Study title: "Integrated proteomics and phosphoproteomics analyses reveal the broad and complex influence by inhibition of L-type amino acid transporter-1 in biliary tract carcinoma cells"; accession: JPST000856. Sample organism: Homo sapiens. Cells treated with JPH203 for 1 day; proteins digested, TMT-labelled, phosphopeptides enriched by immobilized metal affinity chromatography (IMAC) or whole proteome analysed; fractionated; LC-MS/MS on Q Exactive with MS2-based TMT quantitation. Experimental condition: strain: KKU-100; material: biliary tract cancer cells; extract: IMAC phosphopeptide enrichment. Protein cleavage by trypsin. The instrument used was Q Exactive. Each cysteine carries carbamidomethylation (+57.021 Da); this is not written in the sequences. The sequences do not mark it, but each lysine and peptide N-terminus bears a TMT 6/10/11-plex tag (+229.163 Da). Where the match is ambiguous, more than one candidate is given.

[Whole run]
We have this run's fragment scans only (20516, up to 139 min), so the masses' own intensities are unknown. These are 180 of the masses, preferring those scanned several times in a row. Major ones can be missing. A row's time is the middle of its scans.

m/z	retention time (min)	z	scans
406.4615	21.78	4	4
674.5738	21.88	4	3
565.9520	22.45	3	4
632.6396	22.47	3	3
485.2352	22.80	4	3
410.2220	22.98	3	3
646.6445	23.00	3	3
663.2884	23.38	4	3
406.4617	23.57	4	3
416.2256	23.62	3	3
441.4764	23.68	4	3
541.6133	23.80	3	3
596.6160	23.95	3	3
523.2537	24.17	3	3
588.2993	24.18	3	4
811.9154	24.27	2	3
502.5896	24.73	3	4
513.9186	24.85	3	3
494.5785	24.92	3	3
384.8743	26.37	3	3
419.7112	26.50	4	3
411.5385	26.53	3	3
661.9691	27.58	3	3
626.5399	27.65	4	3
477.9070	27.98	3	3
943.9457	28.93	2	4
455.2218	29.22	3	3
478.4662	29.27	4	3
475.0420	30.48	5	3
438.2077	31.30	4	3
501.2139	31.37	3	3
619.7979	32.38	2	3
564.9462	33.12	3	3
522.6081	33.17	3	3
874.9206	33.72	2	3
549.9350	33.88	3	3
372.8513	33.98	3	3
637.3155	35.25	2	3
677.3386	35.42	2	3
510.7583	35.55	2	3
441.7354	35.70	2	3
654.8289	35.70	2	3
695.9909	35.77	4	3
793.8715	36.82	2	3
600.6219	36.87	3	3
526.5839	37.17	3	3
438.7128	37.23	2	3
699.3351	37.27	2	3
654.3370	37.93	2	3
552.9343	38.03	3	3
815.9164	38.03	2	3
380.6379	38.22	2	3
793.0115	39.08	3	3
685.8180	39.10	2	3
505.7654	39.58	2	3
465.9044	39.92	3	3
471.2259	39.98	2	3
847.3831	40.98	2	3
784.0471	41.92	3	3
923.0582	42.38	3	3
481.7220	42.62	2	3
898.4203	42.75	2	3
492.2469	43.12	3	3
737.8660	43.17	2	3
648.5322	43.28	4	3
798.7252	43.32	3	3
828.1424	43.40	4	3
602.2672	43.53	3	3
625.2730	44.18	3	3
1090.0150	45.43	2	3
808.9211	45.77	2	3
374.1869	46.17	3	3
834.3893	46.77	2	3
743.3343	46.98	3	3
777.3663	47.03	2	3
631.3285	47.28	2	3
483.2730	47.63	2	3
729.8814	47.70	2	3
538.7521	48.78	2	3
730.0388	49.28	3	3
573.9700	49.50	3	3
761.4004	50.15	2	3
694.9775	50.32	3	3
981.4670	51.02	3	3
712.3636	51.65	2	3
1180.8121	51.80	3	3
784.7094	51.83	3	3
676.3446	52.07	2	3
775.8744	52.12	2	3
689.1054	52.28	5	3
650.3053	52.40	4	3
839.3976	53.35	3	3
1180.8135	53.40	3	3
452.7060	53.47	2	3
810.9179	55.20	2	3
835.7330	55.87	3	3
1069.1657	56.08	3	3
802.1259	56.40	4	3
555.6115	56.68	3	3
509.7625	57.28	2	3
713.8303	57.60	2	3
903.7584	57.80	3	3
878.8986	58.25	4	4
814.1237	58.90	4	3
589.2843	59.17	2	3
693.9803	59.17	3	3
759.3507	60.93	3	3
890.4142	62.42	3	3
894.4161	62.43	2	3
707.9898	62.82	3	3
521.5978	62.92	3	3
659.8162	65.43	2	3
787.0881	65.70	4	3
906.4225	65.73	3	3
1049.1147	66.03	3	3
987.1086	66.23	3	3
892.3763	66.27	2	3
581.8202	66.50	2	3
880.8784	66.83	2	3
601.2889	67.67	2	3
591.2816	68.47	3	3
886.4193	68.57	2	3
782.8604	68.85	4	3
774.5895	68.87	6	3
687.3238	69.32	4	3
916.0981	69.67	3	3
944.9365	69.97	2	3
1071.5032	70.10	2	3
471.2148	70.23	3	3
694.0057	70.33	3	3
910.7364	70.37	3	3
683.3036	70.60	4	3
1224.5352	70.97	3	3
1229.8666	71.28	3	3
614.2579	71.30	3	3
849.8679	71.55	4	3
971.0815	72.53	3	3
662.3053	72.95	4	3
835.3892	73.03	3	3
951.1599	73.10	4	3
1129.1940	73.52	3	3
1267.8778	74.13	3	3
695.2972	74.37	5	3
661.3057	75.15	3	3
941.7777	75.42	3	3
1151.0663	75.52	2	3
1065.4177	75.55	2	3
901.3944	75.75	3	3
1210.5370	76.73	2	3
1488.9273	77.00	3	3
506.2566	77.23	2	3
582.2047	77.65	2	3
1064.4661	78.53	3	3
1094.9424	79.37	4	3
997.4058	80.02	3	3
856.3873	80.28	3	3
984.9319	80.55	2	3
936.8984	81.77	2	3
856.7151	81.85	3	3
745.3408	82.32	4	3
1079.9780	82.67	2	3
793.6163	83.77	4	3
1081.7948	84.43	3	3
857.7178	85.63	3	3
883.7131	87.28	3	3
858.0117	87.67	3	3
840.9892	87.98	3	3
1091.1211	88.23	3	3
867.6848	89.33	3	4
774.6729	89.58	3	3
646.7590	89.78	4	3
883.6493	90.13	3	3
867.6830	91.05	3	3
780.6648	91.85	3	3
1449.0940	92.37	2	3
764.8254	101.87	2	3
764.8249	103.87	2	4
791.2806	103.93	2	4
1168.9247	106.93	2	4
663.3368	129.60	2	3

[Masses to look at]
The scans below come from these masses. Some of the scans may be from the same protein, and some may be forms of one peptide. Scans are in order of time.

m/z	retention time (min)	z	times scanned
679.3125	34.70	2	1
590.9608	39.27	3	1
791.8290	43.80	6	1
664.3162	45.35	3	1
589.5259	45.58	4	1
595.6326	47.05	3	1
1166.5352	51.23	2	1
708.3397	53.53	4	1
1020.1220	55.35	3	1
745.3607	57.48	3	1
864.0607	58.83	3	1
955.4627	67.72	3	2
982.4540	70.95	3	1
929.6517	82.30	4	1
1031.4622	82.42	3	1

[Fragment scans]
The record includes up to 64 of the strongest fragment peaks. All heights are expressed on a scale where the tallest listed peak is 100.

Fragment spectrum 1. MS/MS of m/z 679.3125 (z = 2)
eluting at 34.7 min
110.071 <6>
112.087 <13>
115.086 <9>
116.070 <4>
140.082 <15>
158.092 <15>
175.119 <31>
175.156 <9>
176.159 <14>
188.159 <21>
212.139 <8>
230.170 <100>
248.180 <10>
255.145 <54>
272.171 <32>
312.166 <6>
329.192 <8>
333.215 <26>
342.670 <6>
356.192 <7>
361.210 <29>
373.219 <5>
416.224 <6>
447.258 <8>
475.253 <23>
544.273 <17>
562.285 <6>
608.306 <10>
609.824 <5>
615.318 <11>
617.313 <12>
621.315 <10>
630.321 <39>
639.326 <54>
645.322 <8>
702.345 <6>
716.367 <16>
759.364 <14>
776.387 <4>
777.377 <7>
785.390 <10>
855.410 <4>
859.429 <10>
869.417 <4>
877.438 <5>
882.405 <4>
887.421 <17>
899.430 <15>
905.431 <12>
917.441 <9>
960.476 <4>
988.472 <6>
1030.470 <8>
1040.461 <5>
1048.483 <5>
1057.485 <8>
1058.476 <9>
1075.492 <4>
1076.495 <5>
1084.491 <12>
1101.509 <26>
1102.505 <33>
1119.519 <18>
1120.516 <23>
First choice: MNS(ph)TGGQTPR [probable, 85%] or MNST(ph)GGQTPR [outside chance, 10%]
Source protein: Protein IWS1 homolog (IWS1, Q96ST2)
Peak identities (first sequence):
110.071 <6> unknown
112.087 <13> imm. R-NH3
115.086 <9> unknown
116.070 <4> unknown
140.082 <15> unknown
158.092 <15> y1-NH3
175.119 <31> y1
175.156 <9> unknown
176.159 <14> unknown
188.159 <21> unknown
212.139 <8> unknown
230.170 <100> whole tag
248.180 <10> unknown
255.145 <54> y2-NH3
272.171 <32> y2
312.166 <6> unknown
329.192 <8> unknown
333.215 <26> a1
342.670 <6> unknown
356.192 <7> y3-NH3
361.210 <29> b1
373.219 <5> y3
416.224 <6> unknown
447.258 <8> a2
475.253 <23> b2
544.273 <17> b3-H3PO4
562.285 <6> unknown
608.306 <10> unknown
609.824 <5> unknown
615.318 <11> y6
617.313 <12> unknown
621.315 <10> unknown
630.321 <39> p-H3PO4^2
639.326 <54> unknown
645.322 <8> b4-H3PO4
702.345 <6> b5-H3PO4
716.367 <16> y7
759.364 <14> b6-H3PO4
776.387 <4> unknown
777.377 <7> unknown
785.390 <10> y8-H3PO4
855.410 <4> unknown
859.429 <10> unknown
869.417 <4> unknown
877.438 <5> unknown
882.405 <4> unknown
887.421 <17> b7-H3PO4
899.430 <15> y9-H3PO4
905.431 <12> unknown
917.441 <9> unknown
960.476 <4> unknown
988.472 <6> b8-H3PO4
1030.470 <8> unknown
1040.461 <5> unknown
1048.483 <5> unknown
1057.485 <8> unknown
1058.476 <9> unknown
1075.492 <4> unknown
1076.495 <5> unknown
1084.491 <12> unknown
1101.509 <26> unknown
1102.505 <33> unknown
1119.519 <18> unknown
1120.516 <23> unknown

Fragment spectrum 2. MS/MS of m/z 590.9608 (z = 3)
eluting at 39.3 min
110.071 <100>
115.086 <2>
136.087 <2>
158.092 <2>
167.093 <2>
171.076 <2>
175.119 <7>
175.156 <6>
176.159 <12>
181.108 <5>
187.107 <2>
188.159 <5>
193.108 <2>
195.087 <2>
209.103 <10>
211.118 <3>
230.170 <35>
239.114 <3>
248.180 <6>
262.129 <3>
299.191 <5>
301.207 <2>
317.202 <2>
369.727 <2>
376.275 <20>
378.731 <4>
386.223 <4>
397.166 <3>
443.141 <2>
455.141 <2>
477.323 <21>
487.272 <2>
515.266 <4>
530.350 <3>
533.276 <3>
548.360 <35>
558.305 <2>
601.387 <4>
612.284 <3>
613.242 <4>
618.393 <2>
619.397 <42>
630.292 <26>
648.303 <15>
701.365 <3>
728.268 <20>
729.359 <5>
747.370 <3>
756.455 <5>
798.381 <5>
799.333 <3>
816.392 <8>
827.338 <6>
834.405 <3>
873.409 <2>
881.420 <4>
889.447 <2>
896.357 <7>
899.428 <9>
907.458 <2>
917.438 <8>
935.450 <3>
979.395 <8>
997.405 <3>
First choice: S(ph)SEDVSTHAATK [uncertain, 50%] or SS(ph)EDVSTHAATK [uncertain, 45%]
Source protein: SH2B adapter protein 2 (SH2B2, O14492)
Peak identities (first sequence):
110.071 <100> imm. H
115.086 <2> unknown
136.087 <2> unknown
158.092 <2> unknown
167.093 <2> unknown
171.076 <2> unknown
175.119 <7> unknown
175.156 <6> unknown
176.159 <12> unknown
181.108 <5> internal HA-CO
187.107 <2> internal VS
188.159 <5> unknown
193.108 <2> unknown
195.087 <2> unknown
209.103 <10> internal HA
211.118 <3> internal TH-CO
230.170 <35> whole tag
239.114 <3> internal TH
248.180 <6> unknown
262.129 <3> unknown
299.191 <5> unknown
301.207 <2> unknown
317.202 <2> unknown
369.727 <2> y5-H2O^2
376.275 <20> y1
378.731 <4> y5^2
386.223 <4> b2-H3PO4
397.166 <3> b1
443.141 <2> unknown
455.141 <2> unknown
477.323 <21> y2
487.272 <2> unknown
515.266 <4> b3-H3PO4
530.350 <3> y3-H2O
533.276 <3> unknown
548.360 <35> y3
558.305 <2> p-H3PO4^3
601.387 <4> y4-H2O
612.284 <3> unknown
613.242 <4> b3
618.393 <2> unknown
619.397 <42> y4
630.292 <26> b4-H3PO4
648.303 <15> unknown
701.365 <3> unknown
728.268 <20> b4
729.359 <5> b5-H3PO4
747.370 <3> unknown
756.455 <5> y5
798.381 <5> unknown
799.333 <3> unknown
816.392 <8> b6-H3PO4
827.338 <6> b5
834.405 <3> unknown
873.409 <2> unknown
881.420 <4> unknown
889.447 <2> unknown
896.357 <7> b6-H2O
899.428 <9> unknown
907.458 <2> unknown
917.438 <8> b7-H3PO4
935.450 <3> unknown
979.395 <8> unknown
997.405 <3> b7-H2O

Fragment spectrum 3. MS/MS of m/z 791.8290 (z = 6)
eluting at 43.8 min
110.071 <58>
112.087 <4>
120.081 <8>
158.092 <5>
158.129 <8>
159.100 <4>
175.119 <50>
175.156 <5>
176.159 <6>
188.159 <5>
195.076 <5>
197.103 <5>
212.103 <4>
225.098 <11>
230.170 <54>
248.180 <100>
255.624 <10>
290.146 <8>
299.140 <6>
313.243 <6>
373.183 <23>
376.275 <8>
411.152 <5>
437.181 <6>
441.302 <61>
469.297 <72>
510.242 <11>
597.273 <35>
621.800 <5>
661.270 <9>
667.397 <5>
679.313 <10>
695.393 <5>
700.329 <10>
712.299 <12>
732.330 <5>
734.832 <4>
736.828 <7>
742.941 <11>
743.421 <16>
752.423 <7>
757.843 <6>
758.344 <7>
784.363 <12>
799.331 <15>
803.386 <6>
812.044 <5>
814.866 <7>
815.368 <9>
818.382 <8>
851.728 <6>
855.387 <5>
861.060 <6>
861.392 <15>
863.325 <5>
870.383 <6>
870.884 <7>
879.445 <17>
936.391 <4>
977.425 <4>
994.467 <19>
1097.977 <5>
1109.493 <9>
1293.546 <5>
First choice: QKPES(ph)DDDS(ph)DRENKGEDTEMQNDSFHSDSHM(ox)DR picked at isotope +1 [outside chance, 10%] or QKPES(ph)DDDSDRENKGEDT(ph)EMQNDSFHSDSHM(ox)DR picked at isotope +1 [outside chance, 5%] or QKPES(ph)DDDS(ph)DREN(deam)KGEDTEMQNDSFHSDSHM(ox)DR [outside chance, 5%] or QKPESDDDS(ph)DRENKGEDT(ph)EMQNDSFHSDSHM(ox)DR picked at isotope +1 [outside chance, 5%] or anything else [favoured, 75%]
Source protein: Protein IWS1 homolog (IWS1, Q96ST2), if the peptide is right
Peak identities (first sequence):
110.071 <58> imm. H
112.087 <4> imm. R-NH3
120.081 <8> imm. F
158.092 <5> y1-NH3
158.129 <8> unknown
159.100 <4> unknown
175.119 <50> y1
175.156 <5> unknown
176.159 <6> unknown
188.159 <5> unknown
195.076 <5> unknown
197.103 <5> unknown
212.103 <4> unknown
225.098 <11> unknown
230.170 <54> whole tag
248.180 <100> unknown
255.624 <10> unknown
290.146 <8> y2
299.140 <6> unknown
313.243 <6> unknown
373.183 <23> y3-CH4SO
376.275 <8> unknown
411.152 <5> unknown
437.181 <6> y3
441.302 <61> unknown
469.297 <72> unknown
510.242 <11> y4-CH4SO
597.273 <35> y5-CH4SO
621.800 <5> unknown
661.270 <9> y5
667.397 <5> unknown
679.313 <10> unknown
695.393 <5> unknown
700.329 <10> unknown
712.299 <12> b13^3
732.330 <5> unknown
734.832 <4> unknown
736.828 <7> unknown
742.941 <11> unknown
743.421 <16> unknown
752.423 <7> unknown
757.843 <6> unknown
758.344 <7> unknown
784.363 <12> unknown
799.331 <15> y7-CH4SO
803.386 <6> unknown
812.044 <5> unknown
814.866 <7> unknown
815.368 <9> unknown
818.382 <8> unknown
851.728 <6> unknown
855.387 <5> unknown
861.060 <6> unknown
861.392 <15> unknown
863.325 <5> y7
870.383 <6> unknown
870.884 <7> unknown
879.445 <17> unknown
936.391 <4> y8-CH4SO
977.425 <4> unknown
994.467 <19> unknown
1097.977 <5> unknown
1109.493 <9> unknown
1293.546 <5> unknown

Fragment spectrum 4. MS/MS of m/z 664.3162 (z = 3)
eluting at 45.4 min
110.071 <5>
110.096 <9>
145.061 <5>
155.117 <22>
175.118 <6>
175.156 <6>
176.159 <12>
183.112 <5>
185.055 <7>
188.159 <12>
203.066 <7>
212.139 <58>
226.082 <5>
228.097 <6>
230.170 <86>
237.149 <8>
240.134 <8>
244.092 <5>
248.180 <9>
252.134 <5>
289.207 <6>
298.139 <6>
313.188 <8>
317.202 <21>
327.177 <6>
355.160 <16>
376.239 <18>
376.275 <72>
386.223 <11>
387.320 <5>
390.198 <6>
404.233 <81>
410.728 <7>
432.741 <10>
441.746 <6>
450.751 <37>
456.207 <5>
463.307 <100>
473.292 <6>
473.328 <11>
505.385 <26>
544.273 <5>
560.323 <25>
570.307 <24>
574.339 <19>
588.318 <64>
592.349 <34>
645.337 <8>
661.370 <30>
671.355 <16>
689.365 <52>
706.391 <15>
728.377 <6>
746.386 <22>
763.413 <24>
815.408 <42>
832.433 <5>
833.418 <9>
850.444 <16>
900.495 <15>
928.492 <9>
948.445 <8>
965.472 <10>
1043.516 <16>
First choice: SSPSTGS(ph)LDSGNESK [secure, 98%]
Source protein: Arf-GAP with coiled-coil, ANK repeat and PH domain-containing protein 2 (ACAP2, Q15057)
Peak identities:
110.071 <5> unknown
110.096 <9> unknown
145.061 <5> internal SG
155.117 <22> unknown
175.118 <6> unknown
175.156 <6> unknown
176.159 <12> unknown
183.112 <5> unknown
185.055 <7> internal DS-H2O
188.159 <12> unknown
203.066 <7> internal DS
212.139 <58> unknown
226.082 <5> internal NE-H2O
228.097 <6> unknown
230.170 <86> whole tag
237.149 <8> unknown
240.134 <8> unknown
244.092 <5> internal NE
248.180 <9> unknown
252.134 <5> unknown
289.207 <6> a1
298.139 <6> unknown
313.188 <8> unknown
317.202 <21> b1
327.177 <6> unknown
355.160 <16> unknown
376.239 <18> a2
376.275 <72> y1
386.223 <11> b2-H2O
387.320 <5> unknown
390.198 <6> unknown
404.233 <81> b2
410.728 <7> unknown
432.741 <10> unknown
441.746 <6> unknown
450.751 <37> unknown
456.207 <5> unknown
463.307 <100> y2
473.292 <6> a3
473.328 <11> unknown
505.385 <26> unknown
544.273 <5> unknown
560.323 <25> a4
570.307 <24> b4-H2O
574.339 <19> y3-H2O
588.318 <64> b4
592.349 <34> y3
645.337 <8> unknown
661.370 <30> a5
671.355 <16> b5-H2O
689.365 <52> b5
706.391 <15> y4
728.377 <6> b6-H2O
746.386 <22> b6
763.413 <24> y5
815.408 <42> b7-H3PO4
832.433 <5> y6-H2O
833.418 <9> y6-NH3
850.444 <16> y6
900.495 <15> unknown
928.492 <9> b8-H3PO4
948.445 <8> y7-NH3
965.472 <10> y7
1043.516 <16> b9-H3PO4

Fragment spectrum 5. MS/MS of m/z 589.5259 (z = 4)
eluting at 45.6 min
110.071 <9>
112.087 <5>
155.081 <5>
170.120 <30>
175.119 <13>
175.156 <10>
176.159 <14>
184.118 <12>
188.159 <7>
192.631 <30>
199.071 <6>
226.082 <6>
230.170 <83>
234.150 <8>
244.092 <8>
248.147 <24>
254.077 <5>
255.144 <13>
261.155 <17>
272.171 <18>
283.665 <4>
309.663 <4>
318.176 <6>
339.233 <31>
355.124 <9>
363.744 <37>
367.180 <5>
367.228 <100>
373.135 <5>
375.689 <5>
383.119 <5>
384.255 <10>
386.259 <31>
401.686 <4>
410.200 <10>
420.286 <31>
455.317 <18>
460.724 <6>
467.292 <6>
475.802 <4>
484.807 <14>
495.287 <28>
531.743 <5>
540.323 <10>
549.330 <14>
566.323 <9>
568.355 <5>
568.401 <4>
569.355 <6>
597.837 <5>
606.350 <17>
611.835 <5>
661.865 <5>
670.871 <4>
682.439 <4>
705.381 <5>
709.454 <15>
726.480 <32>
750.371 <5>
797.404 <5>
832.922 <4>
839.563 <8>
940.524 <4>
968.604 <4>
First choice: HQAS(ph)DS(ph)ENEELPKPR [secure, 99%]
Source protein: Protein IWS1 homolog (IWS1, Q96ST2)
Peak identities:
110.071 <9> imm. H
112.087 <5> imm. R-NH3
155.081 <5> unknown
170.120 <30> unknown
175.119 <13> y1
175.156 <10> unknown
176.159 <14> unknown
184.118 <12> b1^2
188.159 <7> unknown
192.631 <30> unknown
199.071 <6> unknown
226.082 <6> internal EN-H2O
230.170 <83> whole tag
234.150 <8> unknown
244.092 <8> internal EN
248.147 <24> b2^2
254.077 <5> unknown
255.144 <13> y2-NH3
261.155 <17> unknown
272.171 <18> y2
283.665 <4> b3^2
309.663 <4> unknown
318.176 <6> b4-H3PO4^2
339.233 <31> a1
355.124 <9> internal ENE-H2O
363.744 <37> y4^2
367.180 <5> unknown
367.228 <100> b1
373.135 <5> internal ENE
375.689 <5> b5-H3PO4^2
383.119 <5> unknown
384.255 <10> unknown
386.259 <31> unknown
401.686 <4> unknown
410.200 <10> unknown
420.286 <31> y5^2
455.317 <18> internal PK
460.724 <6> unknown
467.292 <6> a2
475.802 <4> y6-H2O^2
484.807 <14> y6^2
495.287 <28> b2
531.743 <5> unknown
540.323 <10> y7-H2O^2
549.330 <14> y7^2
566.323 <9> b3
568.355 <5> unknown
568.401 <4> internal LPK
569.355 <6> unknown
597.837 <5> y8-NH3^2
606.350 <17> y8^2
611.835 <5> unknown
661.865 <5> y9-H2O^2
670.871 <4> y9^2
682.439 <4> unknown
705.381 <5> y10-H3PO4^2
709.454 <15> y4-NH3
726.480 <32> y4
750.371 <5> b5-H3PO4
797.404 <5> unknown
832.922 <4> unknown
839.563 <8> y5
940.524 <4> unknown
968.604 <4> y6

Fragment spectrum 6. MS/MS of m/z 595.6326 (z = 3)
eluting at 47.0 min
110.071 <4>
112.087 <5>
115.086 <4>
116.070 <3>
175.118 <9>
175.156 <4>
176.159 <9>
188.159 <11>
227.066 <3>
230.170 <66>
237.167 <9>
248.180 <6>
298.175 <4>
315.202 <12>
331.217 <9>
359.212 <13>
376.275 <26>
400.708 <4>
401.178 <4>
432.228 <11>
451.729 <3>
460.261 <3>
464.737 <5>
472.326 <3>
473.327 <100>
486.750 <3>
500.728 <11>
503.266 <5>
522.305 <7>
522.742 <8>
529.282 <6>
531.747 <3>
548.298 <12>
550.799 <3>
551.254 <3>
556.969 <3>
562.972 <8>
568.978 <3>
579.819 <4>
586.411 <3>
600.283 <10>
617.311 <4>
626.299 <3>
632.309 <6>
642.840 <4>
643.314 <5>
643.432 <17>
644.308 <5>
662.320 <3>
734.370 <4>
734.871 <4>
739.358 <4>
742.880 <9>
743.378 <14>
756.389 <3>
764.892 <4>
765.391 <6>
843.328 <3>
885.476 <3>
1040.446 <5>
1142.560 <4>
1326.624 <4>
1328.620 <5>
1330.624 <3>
First choice: ETS(ph)DREDGLPK [secure, 98%]
Source protein: Protein IWS1 homolog (IWS1, Q96ST2)
Peak identities:
110.071 <4> unknown
112.087 <5> imm. R-NH3
115.086 <4> unknown
116.070 <3> unknown
175.118 <9> unknown
175.156 <4> unknown
176.159 <9> unknown
188.159 <11> unknown
227.066 <3> unknown
230.170 <66> whole tag
237.167 <9> y2^2
248.180 <6> unknown
298.175 <4> unknown
315.202 <12> unknown
331.217 <9> a1
359.212 <13> b1
376.275 <26> y1
400.708 <4> b5-H3PO4^2
401.178 <4> internal DRE
432.228 <11> unknown
451.729 <3> unknown
460.261 <3> b2
464.737 <5> unknown
472.326 <3> unknown
473.327 <100> y2
486.750 <3> unknown
500.728 <11> unknown
503.266 <5> unknown
522.305 <7> y7^2
522.742 <8> b7-H3PO4^2
529.282 <6> b3-H3PO4
531.747 <3> unknown
548.298 <12> unknown
550.799 <3> unknown
551.254 <3> b8-H3PO4^2
556.969 <3> unknown
562.972 <8> p-H3PO4^3
568.978 <3> unknown
579.819 <4> y8^2
586.411 <3> y3
600.283 <10> unknown
617.311 <4> unknown
626.299 <3> unknown
632.309 <6> unknown
642.840 <4> unknown
643.314 <5> unknown
643.432 <17> y4
644.308 <5> b4-H3PO4
662.320 <3> unknown
734.370 <4> unknown
734.871 <4> unknown
739.358 <4> unknown
742.880 <9> unknown
743.378 <14> unknown
756.389 <3> unknown
764.892 <4> unknown
765.391 <6> unknown
843.328 <3> unknown
885.476 <3> unknown
1040.446 <5> unknown
1142.560 <4> unknown
1326.624 <4> unknown
1328.620 <5> unknown
1330.624 <3> unknown

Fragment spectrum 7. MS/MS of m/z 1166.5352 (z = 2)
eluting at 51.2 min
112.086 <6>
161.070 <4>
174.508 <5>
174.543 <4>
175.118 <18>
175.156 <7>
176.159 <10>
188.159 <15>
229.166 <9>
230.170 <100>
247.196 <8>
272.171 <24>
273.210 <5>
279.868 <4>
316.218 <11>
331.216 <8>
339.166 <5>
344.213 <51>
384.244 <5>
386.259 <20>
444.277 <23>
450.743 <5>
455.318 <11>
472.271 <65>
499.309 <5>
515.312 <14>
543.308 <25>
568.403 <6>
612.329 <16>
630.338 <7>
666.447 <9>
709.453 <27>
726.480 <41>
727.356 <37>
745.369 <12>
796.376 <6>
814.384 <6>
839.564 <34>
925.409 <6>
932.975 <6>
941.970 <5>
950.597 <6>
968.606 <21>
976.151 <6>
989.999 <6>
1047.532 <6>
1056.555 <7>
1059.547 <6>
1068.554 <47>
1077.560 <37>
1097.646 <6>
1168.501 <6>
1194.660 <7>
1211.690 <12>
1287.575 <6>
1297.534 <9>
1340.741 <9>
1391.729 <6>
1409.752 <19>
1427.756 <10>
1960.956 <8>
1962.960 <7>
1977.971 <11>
First choice: NQAS(ph)DS(ph)ENEELPKPR [secure, 99%]
Source protein: Protein IWS1 homolog (IWS1, Q96ST2)
Peak identities:
112.086 <6> imm. R-NH3
161.070 <4> unknown
174.508 <5> unknown
174.543 <4> unknown
175.118 <18> y1
175.156 <7> unknown
176.159 <10> unknown
188.159 <15> unknown
229.166 <9> unknown
230.170 <100> whole tag
247.196 <8> unknown
272.171 <24> y2
273.210 <5> unknown
279.868 <4> unknown
316.218 <11> a1
331.216 <8> unknown
339.166 <5> unknown
344.213 <51> b1
384.244 <5> unknown
386.259 <20> unknown
444.277 <23> a2
450.743 <5> unknown
455.318 <11> internal PK
472.271 <65> b2
499.309 <5> unknown
515.312 <14> a3
543.308 <25> b3
568.403 <6> internal LPK
612.329 <16> b4-H3PO4
630.338 <7> unknown
666.447 <9> unknown
709.453 <27> y4-NH3
726.480 <41> y4
727.356 <37> b5-H3PO4
745.369 <12> y10-H2O^2
796.376 <6> unknown
814.384 <6> unknown
839.564 <34> y5
925.409 <6> unknown
932.975 <6> unknown
941.970 <5> unknown
950.597 <6> y6-H2O
968.606 <21> y6
976.151 <6> unknown
989.999 <6> unknown
1047.532 <6> unknown
1056.555 <7> unknown
1059.547 <6> unknown
1068.554 <47> unknown
1077.560 <37> unknown
1097.646 <6> y7
1168.501 <6> unknown
1194.660 <7> y8-NH3
1211.690 <12> y8
1287.575 <6> unknown
1297.534 <9> unknown
1340.741 <9> y9
1391.729 <6> unknown
1409.752 <19> y10-H3PO4
1427.756 <10> unknown
1960.956 <8> unknown
1962.960 <7> unknown
1977.971 <11> unknown

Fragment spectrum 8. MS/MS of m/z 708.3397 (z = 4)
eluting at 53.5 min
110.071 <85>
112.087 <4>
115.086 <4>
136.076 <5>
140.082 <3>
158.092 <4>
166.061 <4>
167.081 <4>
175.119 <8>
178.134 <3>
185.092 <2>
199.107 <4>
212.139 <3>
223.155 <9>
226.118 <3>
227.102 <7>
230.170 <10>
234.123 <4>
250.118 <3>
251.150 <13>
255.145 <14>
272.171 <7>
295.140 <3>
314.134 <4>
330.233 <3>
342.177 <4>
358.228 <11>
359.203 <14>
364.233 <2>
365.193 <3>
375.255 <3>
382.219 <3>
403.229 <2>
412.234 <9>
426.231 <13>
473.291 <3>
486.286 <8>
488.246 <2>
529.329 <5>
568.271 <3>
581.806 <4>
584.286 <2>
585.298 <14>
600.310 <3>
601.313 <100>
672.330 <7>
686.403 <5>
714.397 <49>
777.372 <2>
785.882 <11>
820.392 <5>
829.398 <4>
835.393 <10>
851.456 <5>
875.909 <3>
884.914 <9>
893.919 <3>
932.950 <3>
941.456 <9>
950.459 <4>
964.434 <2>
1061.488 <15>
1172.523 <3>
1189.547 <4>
First choice: QQDLHLES(ph)PQRQPEYSPESPR [secure, 99%]
Source protein: Coiled-coil domain-containing protein 86 (CCDC86, Q9H6F5)
Peak identities:
110.071 <85> imm. H
112.087 <4> imm. R-NH3
115.086 <4> unknown
136.076 <5> imm. Y
140.082 <3> unknown
158.092 <4> y1-NH3
166.061 <4> unknown
167.081 <4> internal SP-H2O
175.119 <8> y1
178.134 <3> unknown
185.092 <2> internal SP
199.107 <4> internal PE-CO
212.139 <3> unknown
223.155 <9> internal LH-CO
226.118 <3> internal PQ
227.102 <7> internal PE
230.170 <10> whole tag
234.123 <4> unknown
250.118 <3> unknown
251.150 <13> internal LH
255.145 <14> y2-NH3
272.171 <7> y2
295.140 <3> unknown
314.134 <4> internal SPE
330.233 <3> a1
342.177 <4> y3-NH3
358.228 <11> b1
359.203 <14> y3
364.233 <2> internal LHL
365.193 <3> unknown
375.255 <3> unknown
382.219 <3> internal PQR
403.229 <2> unknown
412.234 <9> unknown
426.231 <13> b5^2
473.291 <3> unknown
486.286 <8> b2
488.246 <2> y4
529.329 <5> unknown
568.271 <3> y5-NH3
581.806 <4> b8-H3PO4^2
584.286 <2> b3-NH3
585.298 <14> y5
600.310 <3> unknown
601.313 <100> b3
672.330 <7> y6
686.403 <5> a4
714.397 <49> b4
777.372 <2> y13-NH3^2
785.882 <11> y13^2
820.392 <5> y14-H3PO4^2
829.398 <4> unknown
835.393 <10> y7
851.456 <5> b5
875.909 <3> unknown
884.914 <9> y15-H3PO4^2
893.919 <3> unknown
932.950 <3> unknown
941.456 <9> y16-H3PO4^2
950.459 <4> unknown
964.434 <2> y8
1061.488 <15> y9
1172.523 <3> y10-NH3
1189.547 <4> y10

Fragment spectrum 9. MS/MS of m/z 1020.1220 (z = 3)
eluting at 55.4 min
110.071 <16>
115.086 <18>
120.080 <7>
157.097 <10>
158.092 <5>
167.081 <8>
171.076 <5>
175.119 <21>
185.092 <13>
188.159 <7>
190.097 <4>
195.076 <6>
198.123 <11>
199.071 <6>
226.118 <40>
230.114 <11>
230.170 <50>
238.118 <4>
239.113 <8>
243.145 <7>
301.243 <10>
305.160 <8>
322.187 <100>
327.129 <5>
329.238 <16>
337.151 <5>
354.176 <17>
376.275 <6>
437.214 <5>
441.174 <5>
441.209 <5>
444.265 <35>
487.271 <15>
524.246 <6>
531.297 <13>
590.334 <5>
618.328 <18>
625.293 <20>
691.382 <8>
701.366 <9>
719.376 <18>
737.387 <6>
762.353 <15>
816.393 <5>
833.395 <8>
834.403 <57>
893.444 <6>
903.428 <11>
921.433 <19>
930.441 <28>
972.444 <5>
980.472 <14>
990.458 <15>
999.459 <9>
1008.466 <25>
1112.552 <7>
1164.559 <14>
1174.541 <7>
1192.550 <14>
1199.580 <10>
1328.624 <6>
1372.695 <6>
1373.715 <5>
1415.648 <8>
First choice: VDSSTN(deam)SSPSPQQSES(ph)LSPAHTSDFR [probable, 90%]
Source protein: B-cell CLL/lymphoma 7 protein family member B (BCL7B, Q9BQE9)
Peak identities:
110.071 <16> imm. H
115.086 <18> unknown
120.080 <7> imm. F
157.097 <10> internal SP-CO
158.092 <5> y1-NH3
167.081 <8> internal SP-H2O
171.076 <5> unknown
175.119 <21> y1
185.092 <13> internal SP
188.159 <7> unknown
190.097 <4> unknown
195.076 <6> unknown
198.123 <11> internal PQ-CO
199.071 <6> unknown
226.118 <40> internal PQ
230.114 <11> unknown
230.170 <50> whole tag
238.118 <4> unknown
239.113 <8> internal HT
243.145 <7> unknown
301.243 <10> a1
305.160 <8> y2-NH3
322.187 <100> y2
327.129 <5> unknown
329.238 <16> b1
337.151 <5> unknown
354.176 <17> internal PQQ
376.275 <6> unknown
437.214 <5> y3
441.174 <5> internal HTSD
441.209 <5> internal SPQQ
444.265 <35> b2
487.271 <15> unknown
524.246 <6> y4
531.297 <13> b3
590.334 <5> a4
618.328 <18> b4
625.293 <20> y5
691.382 <8> a5
701.366 <9> b5-H2O
719.376 <18> b5
737.387 <6> unknown
762.353 <15> y6
816.393 <5> b6-H2O
833.395 <8> y7
834.403 <57> b6
893.444 <6> a7
903.428 <11> b7-H2O
921.433 <19> b7
930.441 <28> y8
972.444 <5> unknown
980.472 <14> a8
990.458 <15> b8-H2O
999.459 <9> y9-H2O
1008.466 <25> b8
1112.552 <7> y10-H2O
1164.559 <14> a10
1174.541 <7> b10-H2O
1192.550 <14> b10
1199.580 <10> y11-H3PO4
1328.624 <6> y12-H3PO4
1372.695 <6> unknown
1373.715 <5> unknown
1415.648 <8> y13-H3PO4

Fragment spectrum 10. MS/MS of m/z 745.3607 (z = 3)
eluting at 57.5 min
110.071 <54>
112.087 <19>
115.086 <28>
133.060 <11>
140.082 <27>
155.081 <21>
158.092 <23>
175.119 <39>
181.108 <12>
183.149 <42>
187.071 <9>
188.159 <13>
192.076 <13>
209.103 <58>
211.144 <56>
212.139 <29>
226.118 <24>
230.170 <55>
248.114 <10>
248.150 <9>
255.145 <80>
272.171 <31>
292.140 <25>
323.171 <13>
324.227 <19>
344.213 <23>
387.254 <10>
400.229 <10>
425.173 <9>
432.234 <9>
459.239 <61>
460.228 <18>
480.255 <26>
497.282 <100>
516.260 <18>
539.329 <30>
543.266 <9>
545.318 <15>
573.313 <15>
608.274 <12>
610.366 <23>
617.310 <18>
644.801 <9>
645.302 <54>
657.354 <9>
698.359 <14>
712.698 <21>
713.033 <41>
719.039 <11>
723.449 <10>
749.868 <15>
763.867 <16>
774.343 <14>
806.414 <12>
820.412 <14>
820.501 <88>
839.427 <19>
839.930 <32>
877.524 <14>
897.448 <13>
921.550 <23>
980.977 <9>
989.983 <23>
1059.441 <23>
First choice: NDGEES(ph)TDRTPLLPGAPR [favoured, 65%] or NDGEEST(ph)DRTPLLPGAPR [outside chance, 35%]
Source protein: Sialin (SLC17A5, Q9NRA2)
Peak identities (first sequence):
110.071 <54> unknown
112.087 <19> imm. R-NH3
115.086 <28> unknown
133.060 <11> unknown
140.082 <27> unknown
155.081 <21> internal PG
158.092 <23> y1-NH3
175.119 <39> y1
181.108 <12> unknown
183.149 <42> internal PL-CO
187.071 <9> internal GE
188.159 <13> unknown
192.076 <13> unknown
209.103 <58> unknown
211.144 <56> internal PL
212.139 <29> unknown
226.118 <24> internal PGA
230.170 <55> whole tag
248.114 <10> unknown
248.150 <9> unknown
255.145 <80> y2-NH3
272.171 <31> y2
292.140 <25> unknown
323.171 <13> internal PGAP
324.227 <19> internal PLL
344.213 <23> b1
387.254 <10> unknown
400.229 <10> y4
425.173 <9> unknown
432.234 <9> unknown
459.239 <61> b2
460.228 <18> unknown
480.255 <26> y5-NH3
497.282 <100> y5
516.260 <18> b3
539.329 <30> y10^2
543.266 <9> unknown
545.318 <15> unknown
573.313 <15> unknown
608.274 <12> b9-H3PO4^2
610.366 <23> y6
617.310 <18> a4
644.801 <9> unknown
645.302 <54> b4
657.354 <9> unknown
698.359 <14> unknown
712.698 <21> p-H3PO4^3
713.033 <41> p-H3PO4^3 M+1
719.039 <11> unknown
723.449 <10> y7
749.868 <15> unknown
763.867 <16> b12-H3PO4^2
774.343 <14> b5
806.414 <12> unknown
820.412 <14> b13-H3PO4^2
820.501 <88> y8
839.427 <19> y16-H3PO4^2
839.930 <32> y16-H3PO4^2 M+1
877.524 <14> unknown
897.448 <13> b15-H3PO4^2
921.550 <23> y9
980.977 <9> unknown
989.983 <23> unknown
1059.441 <23> b8-H3PO4

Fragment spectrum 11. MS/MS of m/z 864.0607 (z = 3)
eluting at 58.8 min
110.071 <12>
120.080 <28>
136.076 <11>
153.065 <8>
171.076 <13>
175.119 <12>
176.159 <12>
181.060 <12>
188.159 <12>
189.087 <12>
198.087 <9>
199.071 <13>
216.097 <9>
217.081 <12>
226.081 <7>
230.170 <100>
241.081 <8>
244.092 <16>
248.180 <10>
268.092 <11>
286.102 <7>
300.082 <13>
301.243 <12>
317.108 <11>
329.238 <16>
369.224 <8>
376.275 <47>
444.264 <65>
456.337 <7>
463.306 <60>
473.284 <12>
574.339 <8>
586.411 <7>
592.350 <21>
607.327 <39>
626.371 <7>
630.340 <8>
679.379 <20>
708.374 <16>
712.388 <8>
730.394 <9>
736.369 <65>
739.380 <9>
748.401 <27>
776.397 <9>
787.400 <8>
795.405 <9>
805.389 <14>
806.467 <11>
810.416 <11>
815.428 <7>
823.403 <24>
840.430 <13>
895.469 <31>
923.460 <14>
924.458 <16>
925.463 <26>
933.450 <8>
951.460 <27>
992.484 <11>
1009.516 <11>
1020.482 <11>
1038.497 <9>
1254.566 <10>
First choice: VDYESQSTDTQNFS(ph)SESK [probable, 95%]
Source protein: Insulin-like growth factor-binding protein 3 (IGFBP3, P17936)
Peak identities:
110.071 <12> unknown
120.080 <28> imm. F
136.076 <11> imm. Y
153.065 <8> unknown
171.076 <13> internal ST-H2O
175.119 <12> unknown
176.159 <12> unknown
181.060 <12> unknown
188.159 <12> unknown
189.087 <12> internal ST
198.087 <9> internal SQ-H2O
199.071 <13> internal ES-H2O
216.097 <9> internal SQ
217.081 <12> internal ES
226.081 <7> unknown
230.170 <100> whole tag
241.081 <8> unknown
244.092 <16> unknown
248.180 <10> unknown
268.092 <11> unknown
286.102 <7> unknown
300.082 <13> unknown
301.243 <12> a1
317.108 <11> unknown
329.238 <16> b1
369.224 <8> unknown
376.275 <47> y1
444.264 <65> b2
456.337 <7> unknown
463.306 <60> y2
473.284 <12> unknown
574.339 <8> y3-H2O
586.411 <7> unknown
592.350 <21> y3
607.327 <39> b3
626.371 <7> unknown
630.340 <8> unknown
679.379 <20> y4
708.374 <16> a4
712.388 <8> unknown
730.394 <9> unknown
736.369 <65> b4
739.380 <9> unknown
748.401 <27> y5-H3PO4
776.397 <9> unknown
787.400 <8> unknown
795.405 <9> a5
805.389 <14> b5-H2O
806.467 <11> unknown
810.416 <11> unknown
815.428 <7> unknown
823.403 <24> b5
840.430 <13> unknown
895.469 <31> y6-H3PO4
923.460 <14> a6
924.458 <16> a6 M+1
925.463 <26> unknown
933.450 <8> b6-H2O
951.460 <27> b6
992.484 <11> unknown
1009.516 <11> y7-H3PO4
1020.482 <11> b7-H2O
1038.497 <9> b7
1254.566 <10> b9

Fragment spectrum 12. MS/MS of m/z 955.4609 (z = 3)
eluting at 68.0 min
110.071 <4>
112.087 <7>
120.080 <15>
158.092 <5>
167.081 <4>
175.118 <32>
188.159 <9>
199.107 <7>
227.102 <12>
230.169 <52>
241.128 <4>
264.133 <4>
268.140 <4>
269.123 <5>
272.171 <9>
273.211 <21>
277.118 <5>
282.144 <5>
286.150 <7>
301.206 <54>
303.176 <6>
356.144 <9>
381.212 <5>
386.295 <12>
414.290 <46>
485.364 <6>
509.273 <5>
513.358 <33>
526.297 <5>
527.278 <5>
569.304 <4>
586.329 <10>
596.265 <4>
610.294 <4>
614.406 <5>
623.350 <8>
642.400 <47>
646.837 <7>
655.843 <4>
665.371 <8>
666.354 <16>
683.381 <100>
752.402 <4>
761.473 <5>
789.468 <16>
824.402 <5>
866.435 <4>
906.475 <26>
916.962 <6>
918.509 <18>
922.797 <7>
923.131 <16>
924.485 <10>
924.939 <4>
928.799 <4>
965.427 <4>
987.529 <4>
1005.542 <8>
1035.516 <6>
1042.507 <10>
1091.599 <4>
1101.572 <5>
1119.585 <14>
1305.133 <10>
First choice: ALVEFESNPEETREPGS(ph)PPSVQR [secure, 99%]
Source protein: Coiled-coil domain-containing protein 86 (CCDC86, Q9H6F5)
Peak identities:
110.071 <4> unknown
112.087 <7> imm. R-NH3
120.080 <15> imm. F
158.092 <5> y1-NH3
167.081 <4> unknown
175.118 <32> y1
188.159 <9> unknown
199.107 <7> internal PE-CO
227.102 <12> internal PE
230.169 <52> whole tag
241.128 <4> unknown
264.133 <4> internal PPS-H2O
268.140 <4> unknown
269.123 <5> unknown
272.171 <9> unknown
273.211 <21> a1
277.118 <5> internal EF
282.144 <5> internal PPS
286.150 <7> y2-NH3
301.206 <54> b1
303.176 <6> y2
356.144 <9> internal PEE
381.212 <5> internal PPSV
386.295 <12> a2
414.290 <46> b2
485.364 <6> a3
509.273 <5> internal PPSVQ
513.358 <33> b3
526.297 <5> unknown
527.278 <5> unknown
569.304 <4> y5-NH3
586.329 <10> y5
596.265 <4> unknown
610.294 <4> unknown
614.406 <5> a4
623.350 <8> unknown
642.400 <47> b4
646.837 <7> y12-H3PO4^2
655.843 <4> unknown
665.371 <8> y6-H2O
666.354 <16> y6-NH3
683.381 <100> y6
752.402 <4> y7-H3PO4
761.473 <5> a5
789.468 <16> b5
824.402 <5> y15-H3PO4^2
866.435 <4> b13^2
906.475 <26> y9-H3PO4
916.962 <6> unknown
918.509 <18> b6
922.797 <7> p-H3PO4^3
923.131 <16> p-H3PO4^3 M+1
924.485 <10> unknown
924.939 <4> y17-H3PO4^2
928.799 <4> unknown
965.427 <4> unknown
987.529 <4> b7-H2O
1005.542 <8> b7
1035.516 <6> y10-H3PO4
1042.507 <10> b17-H3PO4^2
1091.599 <4> unknown
1101.572 <5> b8-H2O
1119.585 <14> b8
1305.133 <10> unknown

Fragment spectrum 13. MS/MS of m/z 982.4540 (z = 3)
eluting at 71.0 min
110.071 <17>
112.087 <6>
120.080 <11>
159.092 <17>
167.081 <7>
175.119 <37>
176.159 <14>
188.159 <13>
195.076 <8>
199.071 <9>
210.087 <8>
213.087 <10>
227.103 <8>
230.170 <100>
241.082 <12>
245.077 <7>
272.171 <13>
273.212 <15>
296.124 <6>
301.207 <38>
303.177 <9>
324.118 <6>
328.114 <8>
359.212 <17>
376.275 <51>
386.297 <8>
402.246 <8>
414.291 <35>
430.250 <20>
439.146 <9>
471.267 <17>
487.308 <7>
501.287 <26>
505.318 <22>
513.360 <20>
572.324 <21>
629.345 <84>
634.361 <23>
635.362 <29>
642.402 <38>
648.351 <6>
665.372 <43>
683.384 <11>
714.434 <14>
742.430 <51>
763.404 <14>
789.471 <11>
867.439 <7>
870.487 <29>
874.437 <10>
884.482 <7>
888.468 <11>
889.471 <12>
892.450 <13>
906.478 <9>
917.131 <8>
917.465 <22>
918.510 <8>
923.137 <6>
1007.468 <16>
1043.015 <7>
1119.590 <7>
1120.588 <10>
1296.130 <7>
First choice: ALVEFESNPEET(ph)REPGSPPS(ph)VQR picked at isotope +1 [uncertain, 40%] or ALVEFESNPEETREPGS(ph)PPS(ph)VQR picked at isotope +1 [outside chance, 25%] or ALVEFES(ph)NPEETREPGSPPS(ph)VQR picked at isotope +1 [outside chance, 15%] or ALVEFESNPEET(ph)REPGS(ph)PPSVQR picked at isotope +1 [outside chance, 15%]
Source protein: Coiled-coil domain-containing protein 86 (CCDC86, Q9H6F5)
Peak identities (first sequence):
110.071 <17> unknown
112.087 <6> imm. R-NH3
120.080 <11> imm. F
159.092 <17> unknown
167.081 <7> unknown
175.119 <37> y1
176.159 <14> unknown
188.159 <13> unknown
195.076 <8> unknown
199.071 <9> unknown
210.087 <8> unknown
213.087 <10> unknown
227.103 <8> unknown
230.170 <100> whole tag
241.082 <12> unknown
245.077 <7> unknown
272.171 <13> unknown
273.212 <15> a1
296.124 <6> unknown
301.207 <38> b1
303.177 <9> y2
324.118 <6> unknown
328.114 <8> unknown
359.212 <17> unknown
376.275 <51> unknown
386.297 <8> a2
402.246 <8> y3
414.291 <35> b2
430.250 <20> unknown
439.146 <9> unknown
471.267 <17> y4-H3PO4
487.308 <7> unknown
501.287 <26> unknown
505.318 <22> unknown
513.360 <20> b3
572.324 <21> unknown
629.345 <84> unknown
634.361 <23> unknown
635.362 <29> unknown
642.402 <38> b4
648.351 <6> unknown
665.372 <43> y6-H3PO4
683.384 <11> unknown
714.434 <14> unknown
742.430 <51> unknown
763.404 <14> unknown
789.471 <11> b5
867.439 <7> unknown
870.487 <29> unknown
874.437 <10> unknown
884.482 <7> unknown
888.468 <11> unknown
889.471 <12> unknown
892.450 <13> unknown
906.478 <9> y9-H3PO4
917.131 <8> unknown
917.465 <22> unknown
918.510 <8> b6
923.137 <6> unknown
1007.468 <16> unknown
1043.015 <7> unknown
1119.590 <7> b8
1120.588 <10> b8 M+1
1296.130 <7> unknown

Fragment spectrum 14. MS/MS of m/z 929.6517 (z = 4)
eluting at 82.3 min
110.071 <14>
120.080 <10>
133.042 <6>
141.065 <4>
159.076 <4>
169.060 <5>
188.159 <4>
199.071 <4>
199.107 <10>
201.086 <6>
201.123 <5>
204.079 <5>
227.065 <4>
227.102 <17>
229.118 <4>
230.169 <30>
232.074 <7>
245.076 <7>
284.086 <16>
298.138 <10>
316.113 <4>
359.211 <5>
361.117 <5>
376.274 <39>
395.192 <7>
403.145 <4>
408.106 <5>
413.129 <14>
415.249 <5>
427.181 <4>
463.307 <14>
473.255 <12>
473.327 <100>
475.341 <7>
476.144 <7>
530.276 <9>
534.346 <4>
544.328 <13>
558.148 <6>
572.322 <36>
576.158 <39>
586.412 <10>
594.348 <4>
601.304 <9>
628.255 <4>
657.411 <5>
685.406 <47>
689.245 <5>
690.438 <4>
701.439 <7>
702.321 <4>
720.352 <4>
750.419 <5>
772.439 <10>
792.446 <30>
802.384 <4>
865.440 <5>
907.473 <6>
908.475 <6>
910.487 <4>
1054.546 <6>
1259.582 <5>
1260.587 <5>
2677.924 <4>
First choice: ENVISS(ph)S(ph)PEDSGM(ox)GNDISAEDICAEDIPK picked at isotope +2 [uncertain, 50%] or ENVISS(ph)S(ph)PEDSGM(ox)GN(deam)DISAEDICAEDIPK picked at isotope +1 [outside chance, 10%] or ENVISSS(ph)PEDS(ph)GM(ox)GNDISAEDICAEDIPK picked at isotope +2 [outside chance, 10%] or ENVISSS(ph)PEDSGM(ox)GNDIS(ph)AEDICAEDIPK picked at isotope +2 [outside chance, 5%] or anything else [outside chance, 25%]
Source protein: Zinc finger and BTB domain-containing protein 11 (ZBTB11, O95625), if the peptide is right
Peak identities (first sequence):
110.071 <14> unknown
120.080 <10> unknown
133.042 <6> imm. C(cam)
141.065 <4> unknown
159.076 <4> unknown
169.060 <5> unknown
188.159 <4> unknown
199.071 <4> unknown
199.107 <10> unknown
201.086 <6> unknown
201.123 <5> unknown
204.079 <5> unknown
227.065 <4> unknown
227.102 <17> unknown
229.118 <4> unknown
230.169 <30> whole tag
232.074 <7> unknown
245.076 <7> unknown
284.086 <16> unknown
298.138 <10> unknown
316.113 <4> internal AED
359.211 <5> b1
361.117 <5> internal CAE
376.274 <39> y1
395.192 <7> unknown
403.145 <4> internal SAED
408.106 <5> unknown
413.129 <14> unknown
415.249 <5> unknown
427.181 <4> unknown
463.307 <14> unknown
473.255 <12> b2
473.327 <100> y2
475.341 <7> unknown
476.144 <7> internal CAED
530.276 <9> unknown
534.346 <4> unknown
544.328 <13> a3
558.148 <6> unknown
572.322 <36> b3
576.158 <39> unknown
586.412 <10> y3
594.348 <4> unknown
601.304 <9> unknown
628.255 <4> unknown
657.411 <5> a4
685.406 <47> b4
689.245 <5> unknown
690.438 <4> unknown
701.439 <7> y4
702.321 <4> unknown
720.352 <4> unknown
750.419 <5> unknown
772.439 <10> b5
792.446 <30> unknown
802.384 <4> unknown
865.440 <5> unknown
907.473 <6> unknown
908.475 <6> unknown
910.487 <4> unknown
1054.546 <6> unknown
1259.582 <5> unknown
1260.587 <5> unknown
2677.924 <4> unknown

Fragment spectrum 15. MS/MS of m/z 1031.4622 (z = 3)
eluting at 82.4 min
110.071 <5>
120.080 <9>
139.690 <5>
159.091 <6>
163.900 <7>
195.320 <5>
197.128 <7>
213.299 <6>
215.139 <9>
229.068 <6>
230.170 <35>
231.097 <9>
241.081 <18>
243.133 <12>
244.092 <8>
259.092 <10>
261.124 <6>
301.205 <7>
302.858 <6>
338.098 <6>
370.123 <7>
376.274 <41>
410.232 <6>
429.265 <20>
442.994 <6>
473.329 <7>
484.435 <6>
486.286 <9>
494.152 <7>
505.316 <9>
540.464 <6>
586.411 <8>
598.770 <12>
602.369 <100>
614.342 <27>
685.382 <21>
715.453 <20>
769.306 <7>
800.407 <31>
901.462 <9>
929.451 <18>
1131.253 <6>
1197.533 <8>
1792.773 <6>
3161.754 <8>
First choice: AQGQADES(ph)S(ph)ENEEEEIELIPEK [secure, 99%]
Source protein: Jerky protein homolog-like (JRKL, Q9Y4A0)
Peak identities:
110.071 <5> unknown
120.080 <9> unknown
139.690 <5> unknown
159.091 <6> unknown
163.900 <7> unknown
195.320 <5> unknown
197.128 <7> unknown
213.299 <6> unknown
215.139 <9> internal EI-CO
229.068 <6> unknown
230.170 <35> whole tag
231.097 <9> internal EE-CO
241.081 <18> internal EE-H2O
243.133 <12> internal EI
244.092 <8> internal EN
259.092 <10> internal EE
261.124 <6> unknown
301.205 <7> b1
302.858 <6> unknown
338.098 <6> unknown
370.123 <7> unknown
376.274 <41> y1
410.232 <6> unknown
429.265 <20> b2
442.994 <6> unknown
473.329 <7> unknown
484.435 <6> unknown
486.286 <9> b3
494.152 <7> unknown
505.316 <9> y2
540.464 <6> unknown
586.411 <8> unknown
598.770 <12> unknown
602.369 <100> y3
614.342 <27> b4
685.382 <21> b5
715.453 <20> y4
769.306 <7> unknown
800.407 <31> b6
901.462 <9> unknown
929.451 <18> b7
1131.253 <6> unknown
1197.533 <8> unknown
1792.773 <6> unknown
3161.754 <8> unknown

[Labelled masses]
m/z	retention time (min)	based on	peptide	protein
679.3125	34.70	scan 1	MNS(ph)TGGQTPR (site uncertain)	IWS1
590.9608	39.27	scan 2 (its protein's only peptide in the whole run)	S(ph)SEDVSTHAATK (site uncertain)	SH2B2 (rests on one peptide)
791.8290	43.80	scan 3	QKPES(ph)DDDS(ph)DRENKGEDTEMQNDSFHSDSHM(ox)DR picked at isotope +1 (only a guess)	IWS1, if the peptide is right
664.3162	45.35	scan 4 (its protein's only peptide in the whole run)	SSPSTGS(ph)LDSGNESK	ACAP2 (rests on one peptide)
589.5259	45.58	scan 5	HQAS(ph)DS(ph)ENEELPKPR	IWS1
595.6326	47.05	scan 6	ETS(ph)DREDGLPK	IWS1
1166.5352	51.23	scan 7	NQAS(ph)DS(ph)ENEELPKPR	IWS1
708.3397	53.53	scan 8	QQDLHLES(ph)PQRQPEYSPESPR	CCDC86
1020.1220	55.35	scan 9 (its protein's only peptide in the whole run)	VDSSTN(deam)SSPSPQQSES(ph)LSPAHTSDFR	BCL7B (rests on one peptide)
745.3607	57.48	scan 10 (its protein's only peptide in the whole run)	NDGEES(ph)TDRTPLLPGAPR (site uncertain)	SLC17A5 (rests on one peptide)
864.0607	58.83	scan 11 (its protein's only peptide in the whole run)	VDYESQSTDTQNFS(ph)SESK	IGFBP3 (rests on one peptide)
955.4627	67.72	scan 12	ALVEFESNPEETREPGS(ph)PPSVQR	CCDC86
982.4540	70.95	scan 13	ALVEFESNPEET(ph)REPGSPPS(ph)VQR picked at isotope +1 (site uncertain)	CCDC86
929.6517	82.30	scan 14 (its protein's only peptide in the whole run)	ENVISS(ph)S(ph)PEDSGM(ox)GNDISAEDICAEDIPK picked at isotope +2 (only a guess)	ZBTB11, if the peptide is right (rests on one peptide)
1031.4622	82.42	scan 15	AQGQADES(ph)S(ph)ENEEEEIELIPEK	JRKL

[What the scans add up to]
- Scans 1, 5, 6 and 7: 4 peptides of Protein IWS1 homolog (IWS1, Q96ST2). These scans cover residues 52-62, 232-246, 284-298 and 718-727 of its 819 residues. Scan 3 may belong here too.
- Scans 8, 12 and 13: 2 peptides of Coiled-coil domain-containing protein 86 (CCDC86, Q9H6F5). These scans cover residues 31-53 and 95-115 of its 360 residues.